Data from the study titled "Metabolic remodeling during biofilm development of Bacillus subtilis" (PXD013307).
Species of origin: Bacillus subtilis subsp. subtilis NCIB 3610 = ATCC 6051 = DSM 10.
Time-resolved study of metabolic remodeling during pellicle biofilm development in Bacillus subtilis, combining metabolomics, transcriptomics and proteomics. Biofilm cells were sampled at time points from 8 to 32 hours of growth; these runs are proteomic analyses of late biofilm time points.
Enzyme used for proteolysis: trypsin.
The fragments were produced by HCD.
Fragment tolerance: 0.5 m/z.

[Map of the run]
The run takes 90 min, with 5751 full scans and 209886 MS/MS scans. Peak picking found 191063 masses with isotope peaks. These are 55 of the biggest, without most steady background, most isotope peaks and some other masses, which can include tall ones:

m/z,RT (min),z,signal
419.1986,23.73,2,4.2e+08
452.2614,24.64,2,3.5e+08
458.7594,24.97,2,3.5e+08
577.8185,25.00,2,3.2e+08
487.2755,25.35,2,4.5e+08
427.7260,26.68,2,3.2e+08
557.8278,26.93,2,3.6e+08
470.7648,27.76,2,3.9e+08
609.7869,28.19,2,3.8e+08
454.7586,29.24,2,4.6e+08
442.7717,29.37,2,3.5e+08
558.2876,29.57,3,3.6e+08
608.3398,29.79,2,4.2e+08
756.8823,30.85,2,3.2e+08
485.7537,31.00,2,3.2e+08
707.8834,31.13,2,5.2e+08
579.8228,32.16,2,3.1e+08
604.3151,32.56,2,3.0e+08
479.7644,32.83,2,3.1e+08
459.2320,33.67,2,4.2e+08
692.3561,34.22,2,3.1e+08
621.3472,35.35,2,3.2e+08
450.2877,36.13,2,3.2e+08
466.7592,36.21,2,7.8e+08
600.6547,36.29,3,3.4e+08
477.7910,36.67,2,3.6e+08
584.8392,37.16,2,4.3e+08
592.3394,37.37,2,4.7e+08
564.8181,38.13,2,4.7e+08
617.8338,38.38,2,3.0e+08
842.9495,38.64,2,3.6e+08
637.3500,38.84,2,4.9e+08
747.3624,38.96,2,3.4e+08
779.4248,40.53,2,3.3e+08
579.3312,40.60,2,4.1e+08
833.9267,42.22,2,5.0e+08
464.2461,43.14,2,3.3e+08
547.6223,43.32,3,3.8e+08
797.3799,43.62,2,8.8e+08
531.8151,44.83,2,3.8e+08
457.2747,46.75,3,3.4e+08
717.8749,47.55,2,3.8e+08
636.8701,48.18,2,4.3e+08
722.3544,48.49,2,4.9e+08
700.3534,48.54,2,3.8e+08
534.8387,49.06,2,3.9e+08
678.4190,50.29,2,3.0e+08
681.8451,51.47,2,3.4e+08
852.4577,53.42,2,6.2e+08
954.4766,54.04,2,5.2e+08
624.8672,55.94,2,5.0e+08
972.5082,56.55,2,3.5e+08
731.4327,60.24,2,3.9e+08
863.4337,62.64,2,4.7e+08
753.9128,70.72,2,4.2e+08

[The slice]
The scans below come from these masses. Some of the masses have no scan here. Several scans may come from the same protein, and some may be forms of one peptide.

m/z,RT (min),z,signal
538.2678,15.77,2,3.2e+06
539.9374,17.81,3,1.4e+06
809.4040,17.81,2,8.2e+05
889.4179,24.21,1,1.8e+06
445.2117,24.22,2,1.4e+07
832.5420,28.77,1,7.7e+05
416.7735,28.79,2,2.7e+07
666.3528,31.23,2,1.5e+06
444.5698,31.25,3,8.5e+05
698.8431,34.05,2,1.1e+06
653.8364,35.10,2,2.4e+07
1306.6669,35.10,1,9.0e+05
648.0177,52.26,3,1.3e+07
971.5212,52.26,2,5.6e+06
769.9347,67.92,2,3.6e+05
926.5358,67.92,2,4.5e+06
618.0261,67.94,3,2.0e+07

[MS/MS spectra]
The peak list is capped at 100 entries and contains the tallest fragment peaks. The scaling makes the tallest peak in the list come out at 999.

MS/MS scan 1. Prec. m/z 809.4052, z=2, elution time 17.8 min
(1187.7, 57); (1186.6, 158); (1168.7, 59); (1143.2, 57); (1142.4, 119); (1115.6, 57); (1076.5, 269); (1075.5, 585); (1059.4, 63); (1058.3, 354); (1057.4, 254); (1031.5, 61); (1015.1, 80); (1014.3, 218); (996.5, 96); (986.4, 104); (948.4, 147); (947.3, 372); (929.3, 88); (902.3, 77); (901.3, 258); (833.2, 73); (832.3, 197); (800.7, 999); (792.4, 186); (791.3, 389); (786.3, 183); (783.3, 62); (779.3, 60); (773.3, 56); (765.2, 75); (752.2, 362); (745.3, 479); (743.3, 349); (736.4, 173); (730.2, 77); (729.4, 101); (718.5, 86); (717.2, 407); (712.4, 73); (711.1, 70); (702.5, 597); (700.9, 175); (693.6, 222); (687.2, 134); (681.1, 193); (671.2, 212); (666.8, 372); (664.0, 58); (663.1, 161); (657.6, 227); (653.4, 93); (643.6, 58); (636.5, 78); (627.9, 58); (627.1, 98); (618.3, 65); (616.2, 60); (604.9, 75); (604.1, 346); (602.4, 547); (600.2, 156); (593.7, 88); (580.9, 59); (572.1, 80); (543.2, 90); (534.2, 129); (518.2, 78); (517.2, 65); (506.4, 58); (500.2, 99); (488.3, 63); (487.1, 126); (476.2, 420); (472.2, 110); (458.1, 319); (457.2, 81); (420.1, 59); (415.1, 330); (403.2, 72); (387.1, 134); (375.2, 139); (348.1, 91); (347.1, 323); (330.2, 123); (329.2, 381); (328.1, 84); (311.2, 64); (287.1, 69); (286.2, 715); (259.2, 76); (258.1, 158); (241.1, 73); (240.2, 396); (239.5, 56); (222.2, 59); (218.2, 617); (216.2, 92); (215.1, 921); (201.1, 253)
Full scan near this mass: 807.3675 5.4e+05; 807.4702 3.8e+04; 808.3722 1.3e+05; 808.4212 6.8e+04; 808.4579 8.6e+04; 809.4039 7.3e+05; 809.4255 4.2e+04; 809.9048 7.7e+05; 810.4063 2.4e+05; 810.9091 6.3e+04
Suggested sequence: DVAEKQDDIKEEAK
Confidence: confident, 99%
Fragment matches:
- 201.1: y2-NH3
- 215.1: b2
- 218.2: y2
- 258.1: a3
- 286.2: b3
- 347.1: y3
- 387.1: a4
- 415.1: b4
- 476.2: y4
- 543.2: b5
- 602.4: y10++
- 604.1: y5
- 604.9: y5 13C
- 653.4: b6-H2O
- 666.8: y11++
- 671.2: b6
- 700.9: b12++
- 702.5: y12++
- 717.2: y6
- 736.4: b13++
- 752.2: y13++
- 786.3: b7
- 800.7: p-H2O++
- 832.3: y7
- 833.2: y7 13C
- 901.3: b8
- 902.3: b8 13C
- 947.3: y8
- 948.4: y8 13C
- 996.5: b9-H2O
- 1014.3: b9
- 1015.1: b9 13C
- 1057.4: y9-H2O
- 1075.5: y9
- 1076.5: y9 13C
- 1142.4: b10
- 1186.6: y10-NH3
- 1187.7: y10-NH3 13C

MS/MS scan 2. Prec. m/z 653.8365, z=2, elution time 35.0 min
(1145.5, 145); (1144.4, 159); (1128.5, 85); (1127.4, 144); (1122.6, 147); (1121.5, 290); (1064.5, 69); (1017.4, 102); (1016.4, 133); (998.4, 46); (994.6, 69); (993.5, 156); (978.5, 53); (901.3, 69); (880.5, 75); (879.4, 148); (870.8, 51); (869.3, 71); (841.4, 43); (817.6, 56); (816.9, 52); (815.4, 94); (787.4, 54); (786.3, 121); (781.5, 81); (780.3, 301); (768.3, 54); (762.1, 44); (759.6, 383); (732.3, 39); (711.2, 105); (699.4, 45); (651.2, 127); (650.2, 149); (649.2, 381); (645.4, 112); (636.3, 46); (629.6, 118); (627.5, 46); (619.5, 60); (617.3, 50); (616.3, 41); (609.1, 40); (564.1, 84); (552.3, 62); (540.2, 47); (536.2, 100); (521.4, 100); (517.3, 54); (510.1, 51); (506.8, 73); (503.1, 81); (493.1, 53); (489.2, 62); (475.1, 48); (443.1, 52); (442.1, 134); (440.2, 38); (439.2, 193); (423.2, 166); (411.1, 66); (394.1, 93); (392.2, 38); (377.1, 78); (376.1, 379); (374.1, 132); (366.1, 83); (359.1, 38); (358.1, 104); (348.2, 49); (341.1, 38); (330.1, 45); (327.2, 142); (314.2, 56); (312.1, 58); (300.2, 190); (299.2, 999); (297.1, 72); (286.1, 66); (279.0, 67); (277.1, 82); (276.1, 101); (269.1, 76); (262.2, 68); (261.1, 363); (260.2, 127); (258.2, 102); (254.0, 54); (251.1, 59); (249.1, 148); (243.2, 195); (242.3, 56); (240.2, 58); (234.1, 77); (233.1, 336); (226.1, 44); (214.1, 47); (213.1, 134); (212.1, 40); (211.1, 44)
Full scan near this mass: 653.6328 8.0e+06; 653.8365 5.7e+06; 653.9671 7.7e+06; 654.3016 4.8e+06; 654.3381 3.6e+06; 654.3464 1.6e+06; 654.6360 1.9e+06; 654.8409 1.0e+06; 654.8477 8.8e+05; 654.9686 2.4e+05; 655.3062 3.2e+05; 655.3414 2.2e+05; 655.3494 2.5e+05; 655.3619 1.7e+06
Suggested sequence: GQGANVEDLYIK
Confidence: confident, 99%
Fragment matches:
- 226.1: b3-NH3
- 243.2: b3 or y2-NH3
- 260.2: y2
- 286.1: a4
- 297.1: b4-NH3
- 314.2: b4
- 411.1: b5-NH3
- 423.2: y3
- 510.1: b6-NH3
- 536.2: y4
- 780.3: y6
- 781.5: y6 13C
- 879.4: y7
- 880.5: y7 13C
- 993.5: y8
- 994.6: y8 13C
- 1064.5: y9
- 1121.5: y10
- 1122.6: y10 13C

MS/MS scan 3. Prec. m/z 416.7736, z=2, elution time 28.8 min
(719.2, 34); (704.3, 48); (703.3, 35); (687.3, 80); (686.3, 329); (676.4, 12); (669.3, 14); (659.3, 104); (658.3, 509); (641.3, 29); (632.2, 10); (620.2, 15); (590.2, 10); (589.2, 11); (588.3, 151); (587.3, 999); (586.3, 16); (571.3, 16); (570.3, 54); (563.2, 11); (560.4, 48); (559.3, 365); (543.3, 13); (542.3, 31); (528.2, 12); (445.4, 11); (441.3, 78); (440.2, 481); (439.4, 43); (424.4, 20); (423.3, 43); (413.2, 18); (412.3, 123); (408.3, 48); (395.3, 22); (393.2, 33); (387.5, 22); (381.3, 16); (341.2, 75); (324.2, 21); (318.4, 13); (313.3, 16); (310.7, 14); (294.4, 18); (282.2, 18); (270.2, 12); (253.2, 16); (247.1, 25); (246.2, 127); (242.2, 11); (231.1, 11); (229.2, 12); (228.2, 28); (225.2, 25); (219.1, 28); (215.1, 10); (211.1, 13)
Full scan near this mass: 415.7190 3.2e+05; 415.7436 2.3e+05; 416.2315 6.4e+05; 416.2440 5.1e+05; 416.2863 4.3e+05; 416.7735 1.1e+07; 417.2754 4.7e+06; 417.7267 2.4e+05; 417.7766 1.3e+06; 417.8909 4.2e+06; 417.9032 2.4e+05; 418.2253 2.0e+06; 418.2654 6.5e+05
Suggested sequence: RLAVFVK
Confidence: confident, 99%
Fragment matches:
- 228.2: y2-H2O
- 246.2: y2
- 324.2: b3-NH3
- 341.2: b3
- 393.2: y3
- 412.3: a4
- 423.3: b4-NH3
- 440.2: b4
- 441.3: b4 13C
- 570.3: b5-NH3
- 571.3: b5-NH3 13C
- 587.3: b5
- 588.3: b5 13C
- 686.3: b6
- 687.3: b6 13C

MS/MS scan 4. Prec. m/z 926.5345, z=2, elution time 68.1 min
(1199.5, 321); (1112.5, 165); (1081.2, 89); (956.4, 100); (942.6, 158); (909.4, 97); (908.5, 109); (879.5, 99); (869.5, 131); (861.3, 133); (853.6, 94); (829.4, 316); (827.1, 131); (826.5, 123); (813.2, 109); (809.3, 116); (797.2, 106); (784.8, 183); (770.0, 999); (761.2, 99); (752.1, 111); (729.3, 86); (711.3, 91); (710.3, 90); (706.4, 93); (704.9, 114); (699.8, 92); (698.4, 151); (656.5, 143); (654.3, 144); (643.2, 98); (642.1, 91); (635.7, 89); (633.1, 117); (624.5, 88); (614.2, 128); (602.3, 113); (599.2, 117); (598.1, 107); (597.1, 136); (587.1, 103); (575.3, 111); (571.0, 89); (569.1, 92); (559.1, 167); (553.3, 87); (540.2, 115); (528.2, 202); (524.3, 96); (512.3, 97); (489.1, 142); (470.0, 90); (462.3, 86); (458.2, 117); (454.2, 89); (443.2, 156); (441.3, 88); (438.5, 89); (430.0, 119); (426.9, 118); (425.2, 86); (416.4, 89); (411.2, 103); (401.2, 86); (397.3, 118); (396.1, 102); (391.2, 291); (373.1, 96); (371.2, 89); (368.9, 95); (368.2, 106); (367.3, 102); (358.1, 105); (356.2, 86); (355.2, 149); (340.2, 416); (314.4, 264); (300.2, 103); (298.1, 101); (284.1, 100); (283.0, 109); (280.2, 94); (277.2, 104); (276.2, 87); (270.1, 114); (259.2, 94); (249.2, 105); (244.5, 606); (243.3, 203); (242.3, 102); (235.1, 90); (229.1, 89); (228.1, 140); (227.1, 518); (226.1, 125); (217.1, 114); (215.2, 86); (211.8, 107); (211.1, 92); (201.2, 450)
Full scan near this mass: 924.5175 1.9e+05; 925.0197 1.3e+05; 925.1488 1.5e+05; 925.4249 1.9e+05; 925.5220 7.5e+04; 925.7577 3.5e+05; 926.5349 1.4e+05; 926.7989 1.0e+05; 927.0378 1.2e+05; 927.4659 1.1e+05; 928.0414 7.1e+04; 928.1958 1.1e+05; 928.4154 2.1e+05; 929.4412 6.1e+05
Suggested sequence: SLLPELSGLITSLHFPK
Confidence: confident, 99%
Fragment matches:
- 201.2: b2
- 226.1: y2-H2O
- 227.1: y2-NH3
- 391.2: y3
- 411.2: b4
- 512.3: a5
- 528.2: y4
- 540.2: b5
- 770.0: y14++
- 829.4: y7
- 942.6: y8
- 1112.5: y10
- 1199.5: y11

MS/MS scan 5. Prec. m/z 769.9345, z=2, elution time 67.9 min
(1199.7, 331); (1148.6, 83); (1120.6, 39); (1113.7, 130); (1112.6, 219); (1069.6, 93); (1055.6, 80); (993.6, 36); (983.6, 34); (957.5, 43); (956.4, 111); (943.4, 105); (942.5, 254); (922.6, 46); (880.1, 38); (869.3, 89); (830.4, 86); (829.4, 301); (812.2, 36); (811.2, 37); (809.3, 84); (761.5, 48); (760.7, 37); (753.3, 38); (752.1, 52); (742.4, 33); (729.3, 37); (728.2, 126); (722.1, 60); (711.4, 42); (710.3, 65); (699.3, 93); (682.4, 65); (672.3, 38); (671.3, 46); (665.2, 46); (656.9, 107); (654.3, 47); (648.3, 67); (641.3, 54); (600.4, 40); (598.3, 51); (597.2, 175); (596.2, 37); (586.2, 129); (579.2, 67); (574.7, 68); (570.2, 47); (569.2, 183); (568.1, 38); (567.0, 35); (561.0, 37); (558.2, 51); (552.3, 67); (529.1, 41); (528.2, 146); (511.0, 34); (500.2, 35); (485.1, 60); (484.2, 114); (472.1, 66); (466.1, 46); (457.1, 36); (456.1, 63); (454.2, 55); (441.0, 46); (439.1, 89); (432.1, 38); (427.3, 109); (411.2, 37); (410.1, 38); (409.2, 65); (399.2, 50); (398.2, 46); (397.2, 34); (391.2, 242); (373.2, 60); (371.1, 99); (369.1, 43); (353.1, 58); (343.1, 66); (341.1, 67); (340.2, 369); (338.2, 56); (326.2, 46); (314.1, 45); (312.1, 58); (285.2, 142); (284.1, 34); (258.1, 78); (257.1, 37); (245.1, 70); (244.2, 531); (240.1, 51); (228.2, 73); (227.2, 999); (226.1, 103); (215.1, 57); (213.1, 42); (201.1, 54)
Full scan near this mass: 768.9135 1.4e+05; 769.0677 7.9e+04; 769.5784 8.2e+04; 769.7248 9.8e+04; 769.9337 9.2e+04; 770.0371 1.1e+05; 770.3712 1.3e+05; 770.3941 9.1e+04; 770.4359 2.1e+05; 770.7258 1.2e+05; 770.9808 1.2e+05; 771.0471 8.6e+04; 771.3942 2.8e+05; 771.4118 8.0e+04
Relative to scan 4, this peptide measures about 313.20 Da lighter. The two peak together, so the shorter may have broken off the longer in the ion source. The peaks in common include that scan's y3, y4, y7, y8, y10 and y11. Shifted by that mass: that scan's b5 to 227.2 (b2 here).
Suggested sequence: PELSGLITSLHFPK
Confidence: confident, 99%
Fragment matches:
- 226.1: y2-H2O
- 227.2: b2
- 244.2: y2
- 312.1: a3
- 340.2: b3
- 373.2: y3-H2O
- 391.2: y3
- 399.2: a4
- 409.2: b4-H2O
- 427.3: b4
- 456.1: a5
- 466.1: b5-H2O
- 484.2: b5
- 528.2: y4
- 529.1: y4 13C
- 569.2: a6
- 597.2: b6
- 598.3: b6 13C
- 641.3: y5
- 656.9: y12++
- 682.4: a7
- 829.4: y7
- 830.4: y7 13C
- 942.5: y8
- 943.4: y8 13C
- 993.6: b10-H2O
- 1055.6: y9
- 1112.6: y10
- 1113.7: y10 13C
- 1120.6: a11
- 1148.6: b11
- 1199.7: y11

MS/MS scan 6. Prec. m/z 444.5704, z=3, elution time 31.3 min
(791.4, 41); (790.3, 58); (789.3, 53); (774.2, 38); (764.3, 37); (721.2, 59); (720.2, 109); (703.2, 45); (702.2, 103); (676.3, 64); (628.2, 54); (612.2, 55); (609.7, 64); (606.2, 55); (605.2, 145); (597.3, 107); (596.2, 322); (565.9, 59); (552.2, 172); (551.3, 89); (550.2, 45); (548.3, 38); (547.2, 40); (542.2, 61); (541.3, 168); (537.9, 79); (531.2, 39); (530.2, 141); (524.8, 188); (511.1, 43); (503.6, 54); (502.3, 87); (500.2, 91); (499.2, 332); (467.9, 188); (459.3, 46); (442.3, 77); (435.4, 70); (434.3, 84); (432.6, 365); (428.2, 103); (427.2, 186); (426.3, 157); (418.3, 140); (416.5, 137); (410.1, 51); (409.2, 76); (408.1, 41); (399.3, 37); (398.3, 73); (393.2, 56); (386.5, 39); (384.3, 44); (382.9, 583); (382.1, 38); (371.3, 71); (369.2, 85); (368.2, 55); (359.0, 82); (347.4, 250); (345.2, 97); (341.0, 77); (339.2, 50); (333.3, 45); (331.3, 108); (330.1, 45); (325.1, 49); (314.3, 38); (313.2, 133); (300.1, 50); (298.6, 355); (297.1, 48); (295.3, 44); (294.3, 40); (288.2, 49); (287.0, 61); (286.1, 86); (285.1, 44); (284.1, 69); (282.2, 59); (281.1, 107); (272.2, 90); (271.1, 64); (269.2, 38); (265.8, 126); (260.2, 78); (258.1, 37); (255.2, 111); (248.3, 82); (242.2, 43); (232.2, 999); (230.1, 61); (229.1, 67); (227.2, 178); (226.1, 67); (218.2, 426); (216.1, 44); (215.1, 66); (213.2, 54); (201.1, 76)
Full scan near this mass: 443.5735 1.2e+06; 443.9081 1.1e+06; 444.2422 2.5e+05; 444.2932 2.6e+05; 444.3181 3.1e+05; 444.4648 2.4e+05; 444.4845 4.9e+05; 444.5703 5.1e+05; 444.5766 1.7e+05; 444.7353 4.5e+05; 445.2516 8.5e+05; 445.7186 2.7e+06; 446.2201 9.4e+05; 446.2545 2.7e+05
Suggested sequence: KIALDADGNWTK
Confidence: confident, 99%
Fragment matches:
- 242.2: b2
- 248.3: y2
- 313.2: b3
- 426.3: b4
- 434.3: y3
- 530.2: y4-H2O
- 541.3: b5
- 542.2: b5 13C
- 605.2: y5
- 606.2: y5 13C
- 720.2: y6
- 721.2: y6 13C

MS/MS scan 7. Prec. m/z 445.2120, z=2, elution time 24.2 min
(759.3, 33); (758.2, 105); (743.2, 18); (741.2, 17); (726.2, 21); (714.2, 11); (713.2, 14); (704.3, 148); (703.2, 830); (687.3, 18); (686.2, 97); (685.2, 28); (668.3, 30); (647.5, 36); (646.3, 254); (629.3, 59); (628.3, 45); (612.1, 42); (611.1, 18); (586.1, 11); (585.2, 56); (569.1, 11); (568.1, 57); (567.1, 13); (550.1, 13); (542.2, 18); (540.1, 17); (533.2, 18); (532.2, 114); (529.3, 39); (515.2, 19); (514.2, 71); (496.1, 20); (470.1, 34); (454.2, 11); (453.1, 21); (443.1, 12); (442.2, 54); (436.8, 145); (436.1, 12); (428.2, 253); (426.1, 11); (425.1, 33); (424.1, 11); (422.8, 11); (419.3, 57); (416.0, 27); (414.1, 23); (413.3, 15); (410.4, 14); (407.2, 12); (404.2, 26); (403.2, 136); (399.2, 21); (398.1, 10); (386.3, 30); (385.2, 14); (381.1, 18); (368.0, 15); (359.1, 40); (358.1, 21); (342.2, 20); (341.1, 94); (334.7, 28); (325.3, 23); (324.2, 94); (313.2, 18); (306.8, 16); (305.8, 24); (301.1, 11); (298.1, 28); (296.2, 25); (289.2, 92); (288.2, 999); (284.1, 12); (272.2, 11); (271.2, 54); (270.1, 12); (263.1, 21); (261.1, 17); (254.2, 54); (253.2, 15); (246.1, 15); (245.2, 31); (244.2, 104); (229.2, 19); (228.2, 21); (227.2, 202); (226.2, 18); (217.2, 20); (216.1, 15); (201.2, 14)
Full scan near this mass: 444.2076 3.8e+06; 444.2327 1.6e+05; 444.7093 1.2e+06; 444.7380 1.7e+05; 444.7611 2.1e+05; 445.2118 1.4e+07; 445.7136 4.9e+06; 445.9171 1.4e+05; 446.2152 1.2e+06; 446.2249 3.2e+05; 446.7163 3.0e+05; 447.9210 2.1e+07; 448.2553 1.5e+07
Suggested sequence: WGNEDLR
Confidence: confident, 99%
Fragment matches:
- 244.2: b2
- 271.2: y2-NH3
- 288.2: y2
- 341.1: b3-NH3
- 358.1: b3
- 403.2: y3
- 404.2: y3 13C
- 470.1: b4-NH3
- 514.2: y4-H2O
- 532.2: y4
- 533.2: y4 13C
- 585.2: b5-NH3
- 586.1: b5-NH3 13C
- 628.3: y5-H2O
- 629.3: y5-NH3
- 646.3: y5
- 647.5: y5 13C
- 686.2: y6-NH3
- 687.3: y6-NH3 13C
- 703.2: y6
- 704.3: y6 13C

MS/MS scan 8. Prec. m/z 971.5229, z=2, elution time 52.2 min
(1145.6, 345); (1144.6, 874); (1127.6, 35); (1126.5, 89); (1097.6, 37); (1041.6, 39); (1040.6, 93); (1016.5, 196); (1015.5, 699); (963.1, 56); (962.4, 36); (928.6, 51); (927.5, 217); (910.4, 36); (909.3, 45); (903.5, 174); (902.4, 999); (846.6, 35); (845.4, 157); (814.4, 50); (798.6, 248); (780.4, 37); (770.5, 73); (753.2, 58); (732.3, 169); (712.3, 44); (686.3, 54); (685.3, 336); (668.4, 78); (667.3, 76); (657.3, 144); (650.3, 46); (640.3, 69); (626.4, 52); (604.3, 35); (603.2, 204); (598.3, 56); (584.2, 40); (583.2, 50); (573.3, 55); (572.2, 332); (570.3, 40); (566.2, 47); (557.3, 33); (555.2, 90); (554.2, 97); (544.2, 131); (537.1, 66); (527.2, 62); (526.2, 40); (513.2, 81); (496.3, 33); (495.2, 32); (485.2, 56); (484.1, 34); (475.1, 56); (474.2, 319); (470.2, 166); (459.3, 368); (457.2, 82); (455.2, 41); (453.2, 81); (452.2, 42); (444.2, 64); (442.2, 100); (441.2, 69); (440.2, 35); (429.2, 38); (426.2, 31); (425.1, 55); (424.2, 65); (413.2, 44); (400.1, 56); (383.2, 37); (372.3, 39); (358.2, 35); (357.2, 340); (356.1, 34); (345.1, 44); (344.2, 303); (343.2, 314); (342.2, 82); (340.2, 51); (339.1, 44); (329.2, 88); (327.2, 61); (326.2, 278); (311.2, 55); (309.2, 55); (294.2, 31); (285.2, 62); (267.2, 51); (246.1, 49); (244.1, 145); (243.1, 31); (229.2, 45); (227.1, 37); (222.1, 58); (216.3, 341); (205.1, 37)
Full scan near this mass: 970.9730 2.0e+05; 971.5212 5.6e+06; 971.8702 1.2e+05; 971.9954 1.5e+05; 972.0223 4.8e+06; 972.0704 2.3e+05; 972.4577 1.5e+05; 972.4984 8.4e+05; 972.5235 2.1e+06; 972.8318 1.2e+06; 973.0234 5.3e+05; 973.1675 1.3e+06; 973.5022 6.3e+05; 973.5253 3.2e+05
Suggested sequence: SKQDLLLEIGLEEMPAR
Confidence: confident, 99%
Fragment matches:
- 216.3: b2
- 246.1: y2
- 326.2: b3-H2O or y3-NH3
- 343.2: y3
- 441.2: b4-H2O
- 442.2: b4-NH3
- 457.2: y4-NH3
- 459.3: b4
- 474.2: y4
- 475.1: y4 13C
- 544.2: a5
- 554.2: b5-H2O
- 572.2: b5
- 573.3: b5 13C
- 603.2: y5
- 604.3: y5 13C
- 657.3: a6
- 667.3: b6-H2O
- 668.4: b6-NH3
- 685.3: b6
- 686.3: b6 13C
- 732.3: y6
- 770.5: a7
- 780.4: b7-H2O
- 798.6: b7
- 845.4: y7
- 902.4: y8
- 903.5: y8 13C
- 927.5: b8
- 928.6: b8 13C
- 1015.5: y9
- 1016.5: y9 13C
- 1040.6: b9
- 1041.6: b9 13C
- 1097.6: b10
- 1126.5: y10-H2O
- 1144.6: y10
- 1145.6: y10 13C

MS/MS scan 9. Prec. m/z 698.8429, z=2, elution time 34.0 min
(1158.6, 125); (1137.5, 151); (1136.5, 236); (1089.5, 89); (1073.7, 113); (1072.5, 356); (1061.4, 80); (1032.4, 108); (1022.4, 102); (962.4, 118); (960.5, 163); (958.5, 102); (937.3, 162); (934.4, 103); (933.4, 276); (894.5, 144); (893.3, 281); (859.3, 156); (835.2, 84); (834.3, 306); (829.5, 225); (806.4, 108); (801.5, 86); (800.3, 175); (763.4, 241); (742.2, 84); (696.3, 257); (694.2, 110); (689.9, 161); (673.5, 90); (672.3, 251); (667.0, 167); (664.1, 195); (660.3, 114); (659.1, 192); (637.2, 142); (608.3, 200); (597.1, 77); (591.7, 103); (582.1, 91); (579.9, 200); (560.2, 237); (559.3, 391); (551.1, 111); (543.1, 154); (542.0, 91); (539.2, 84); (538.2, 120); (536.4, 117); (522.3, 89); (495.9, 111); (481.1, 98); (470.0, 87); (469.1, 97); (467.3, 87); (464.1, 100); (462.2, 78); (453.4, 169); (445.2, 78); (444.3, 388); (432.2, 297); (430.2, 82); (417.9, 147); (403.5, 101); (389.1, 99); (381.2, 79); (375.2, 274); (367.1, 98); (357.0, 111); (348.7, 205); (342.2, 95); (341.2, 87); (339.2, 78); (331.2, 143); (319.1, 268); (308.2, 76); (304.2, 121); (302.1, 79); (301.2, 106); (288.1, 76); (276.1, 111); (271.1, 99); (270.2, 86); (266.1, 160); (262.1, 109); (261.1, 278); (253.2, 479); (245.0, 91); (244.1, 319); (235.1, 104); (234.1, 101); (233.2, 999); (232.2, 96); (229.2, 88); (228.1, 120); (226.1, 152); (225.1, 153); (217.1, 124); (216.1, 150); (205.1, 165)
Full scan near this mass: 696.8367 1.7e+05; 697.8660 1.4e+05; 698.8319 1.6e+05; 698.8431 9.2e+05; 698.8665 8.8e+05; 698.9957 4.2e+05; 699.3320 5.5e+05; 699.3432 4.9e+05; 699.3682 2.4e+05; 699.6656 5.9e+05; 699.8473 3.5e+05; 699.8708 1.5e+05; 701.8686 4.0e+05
Suggested sequence: FLNESM[Oxidation]VQLGDK
Confidence: confident, 99%
Fragment matches:
- 233.2: a2
- 261.1: b2
- 262.1: y2
- 319.1: y3
- 375.2: b3
- 432.2: y4
- 560.2: y5
- 689.9: p-H2O++
- 806.4: y7
- 893.3: y8
- 894.5: y8 13C
- 1022.4: y9
- 1061.4: b9-NH3
- 1136.5: y10
- 1137.5: y10 13C

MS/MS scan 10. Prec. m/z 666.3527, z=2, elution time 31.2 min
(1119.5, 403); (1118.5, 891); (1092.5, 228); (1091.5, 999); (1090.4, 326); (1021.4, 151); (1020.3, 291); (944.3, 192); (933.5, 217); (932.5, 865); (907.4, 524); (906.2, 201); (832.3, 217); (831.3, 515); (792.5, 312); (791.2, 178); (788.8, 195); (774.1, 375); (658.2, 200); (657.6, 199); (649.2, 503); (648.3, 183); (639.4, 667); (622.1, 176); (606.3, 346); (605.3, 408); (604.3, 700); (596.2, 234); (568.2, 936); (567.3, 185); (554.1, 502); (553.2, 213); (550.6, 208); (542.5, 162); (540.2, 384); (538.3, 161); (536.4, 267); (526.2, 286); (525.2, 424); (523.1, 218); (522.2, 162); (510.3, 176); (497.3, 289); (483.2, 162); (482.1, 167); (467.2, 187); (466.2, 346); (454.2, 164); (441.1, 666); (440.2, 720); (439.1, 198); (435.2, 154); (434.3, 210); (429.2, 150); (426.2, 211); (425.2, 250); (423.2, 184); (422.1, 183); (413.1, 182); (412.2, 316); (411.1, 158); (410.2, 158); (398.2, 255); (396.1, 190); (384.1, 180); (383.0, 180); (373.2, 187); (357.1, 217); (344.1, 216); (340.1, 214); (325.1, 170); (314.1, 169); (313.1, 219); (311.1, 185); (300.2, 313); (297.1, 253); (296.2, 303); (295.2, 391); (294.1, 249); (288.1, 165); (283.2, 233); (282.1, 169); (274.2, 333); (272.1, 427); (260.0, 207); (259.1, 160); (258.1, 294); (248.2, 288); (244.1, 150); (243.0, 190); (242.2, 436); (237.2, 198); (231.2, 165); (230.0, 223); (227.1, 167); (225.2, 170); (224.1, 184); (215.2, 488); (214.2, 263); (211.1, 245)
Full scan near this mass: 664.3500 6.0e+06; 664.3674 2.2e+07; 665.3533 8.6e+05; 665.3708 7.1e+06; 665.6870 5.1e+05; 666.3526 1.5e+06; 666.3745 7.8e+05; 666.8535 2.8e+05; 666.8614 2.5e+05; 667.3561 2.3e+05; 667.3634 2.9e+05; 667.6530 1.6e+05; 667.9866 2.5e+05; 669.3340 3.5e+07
The same neutral mass as scan 6, in a different charge state and at about the same time. The peaks in common include that scan's b2, b3, y2 and y3.
Suggested sequence: KIALDADGNWTK
Confidence: confident, 99%
Fragment matches:
- 214.2: a2
- 224.1: b2-H2O
- 242.2: b2
- 248.2: y2
- 295.2: b3-H2O
- 313.1: b3
- 398.2: a4
- 434.3: y3
- 657.6: p-H2O++
- 791.2: y7
- 906.2: y8
- 1090.4: y10

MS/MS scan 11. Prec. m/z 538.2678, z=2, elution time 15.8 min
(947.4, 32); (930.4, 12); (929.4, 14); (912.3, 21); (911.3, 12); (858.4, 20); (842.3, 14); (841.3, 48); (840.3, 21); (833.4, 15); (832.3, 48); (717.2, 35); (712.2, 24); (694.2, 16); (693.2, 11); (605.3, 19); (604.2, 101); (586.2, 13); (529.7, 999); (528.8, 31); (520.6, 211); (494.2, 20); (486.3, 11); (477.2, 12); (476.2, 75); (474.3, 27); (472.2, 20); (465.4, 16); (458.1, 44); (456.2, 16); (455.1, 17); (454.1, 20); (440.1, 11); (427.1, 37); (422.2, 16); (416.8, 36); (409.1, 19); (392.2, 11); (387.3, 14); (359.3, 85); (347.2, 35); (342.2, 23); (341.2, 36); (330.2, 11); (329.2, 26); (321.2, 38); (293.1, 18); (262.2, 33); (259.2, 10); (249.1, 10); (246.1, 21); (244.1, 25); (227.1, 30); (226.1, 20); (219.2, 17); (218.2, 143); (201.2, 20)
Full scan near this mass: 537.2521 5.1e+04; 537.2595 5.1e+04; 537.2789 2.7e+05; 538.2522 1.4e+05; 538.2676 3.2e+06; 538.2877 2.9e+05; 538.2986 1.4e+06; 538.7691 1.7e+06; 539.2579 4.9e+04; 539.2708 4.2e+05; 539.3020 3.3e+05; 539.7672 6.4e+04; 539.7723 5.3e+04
Compared with scan 1, this peptide measures about 542.27 Da lighter. Shared peaks include scan 1's y2, y3, y4, y5, y6, y7 and y8. Shifted by that mass: scan 1's b7 to 244.1 (b2 here).
Suggested sequence: QDDIKEEAK
Confidence: confident, 99%
Fragment matches:
- 201.2: y2-NH3
- 218.2: y2
- 227.1: b2-NH3
- 244.1: b2
- 329.2: y3-H2O
- 341.2: b3-H2O
- 347.2: y3
- 359.3: y6++ or b3
- 416.8: y7++
- 454.1: b4-H2O
- 458.1: y4-H2O
- 474.3: y8++
- 476.2: y4
- 477.2: y4 13C
- 529.7: p-H2O++
- 604.2: y5
- 605.3: y5 13C
- 712.2: b6-NH3
- 717.2: y6
- 832.3: y7
- 833.4: y7 13C
- 840.3: b7-H2O
- 841.3: b7-NH3
- 842.3: b7-NH3 13C
- 858.4: b7
- 912.3: b8-NH3
- 947.4: y8

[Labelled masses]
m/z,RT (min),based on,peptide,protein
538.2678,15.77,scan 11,QDDIKEEAK,glyS
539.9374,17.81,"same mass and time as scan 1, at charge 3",DVAEKQDDIKEEAK,glyS
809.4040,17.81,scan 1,DVAEKQDDIKEEAK,glyS
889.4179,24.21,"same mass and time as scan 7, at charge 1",WGNEDLR,glyS
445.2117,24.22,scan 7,WGNEDLR,glyS
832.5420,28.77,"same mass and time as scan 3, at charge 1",RLAVFVK,glyS
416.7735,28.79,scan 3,RLAVFVK,glyS
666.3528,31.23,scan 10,KIALDADGNWTK,glyS
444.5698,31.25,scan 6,KIALDADGNWTK,glyS
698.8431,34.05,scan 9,FLNESM[Oxidation]VQLGDK,glyS
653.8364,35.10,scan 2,GQGANVEDLYIK,glyS
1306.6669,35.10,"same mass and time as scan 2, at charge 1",GQGANVEDLYIK,glyS
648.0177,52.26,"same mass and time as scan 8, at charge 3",SKQDLLLEIGLEEMPAR,glyS
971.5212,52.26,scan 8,SKQDLLLEIGLEEMPAR,glyS
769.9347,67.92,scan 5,PELSGLITSLHFPK,glyS
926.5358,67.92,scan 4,SLLPELSGLITSLHFPK,glyS
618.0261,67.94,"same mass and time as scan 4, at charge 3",SLLPELSGLITSLHFPK,glyS

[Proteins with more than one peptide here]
- Scans 1, 2, 3, 4, 5, 6, 7, 8, 9, 10 and 11: 10 peptides of Glycine--tRNA ligase beta subunit (glyS, P54381). These scans cover residues 2-30, 53-73, 78-89, 97-108, 129-145 and 149-155 of its 679 residues.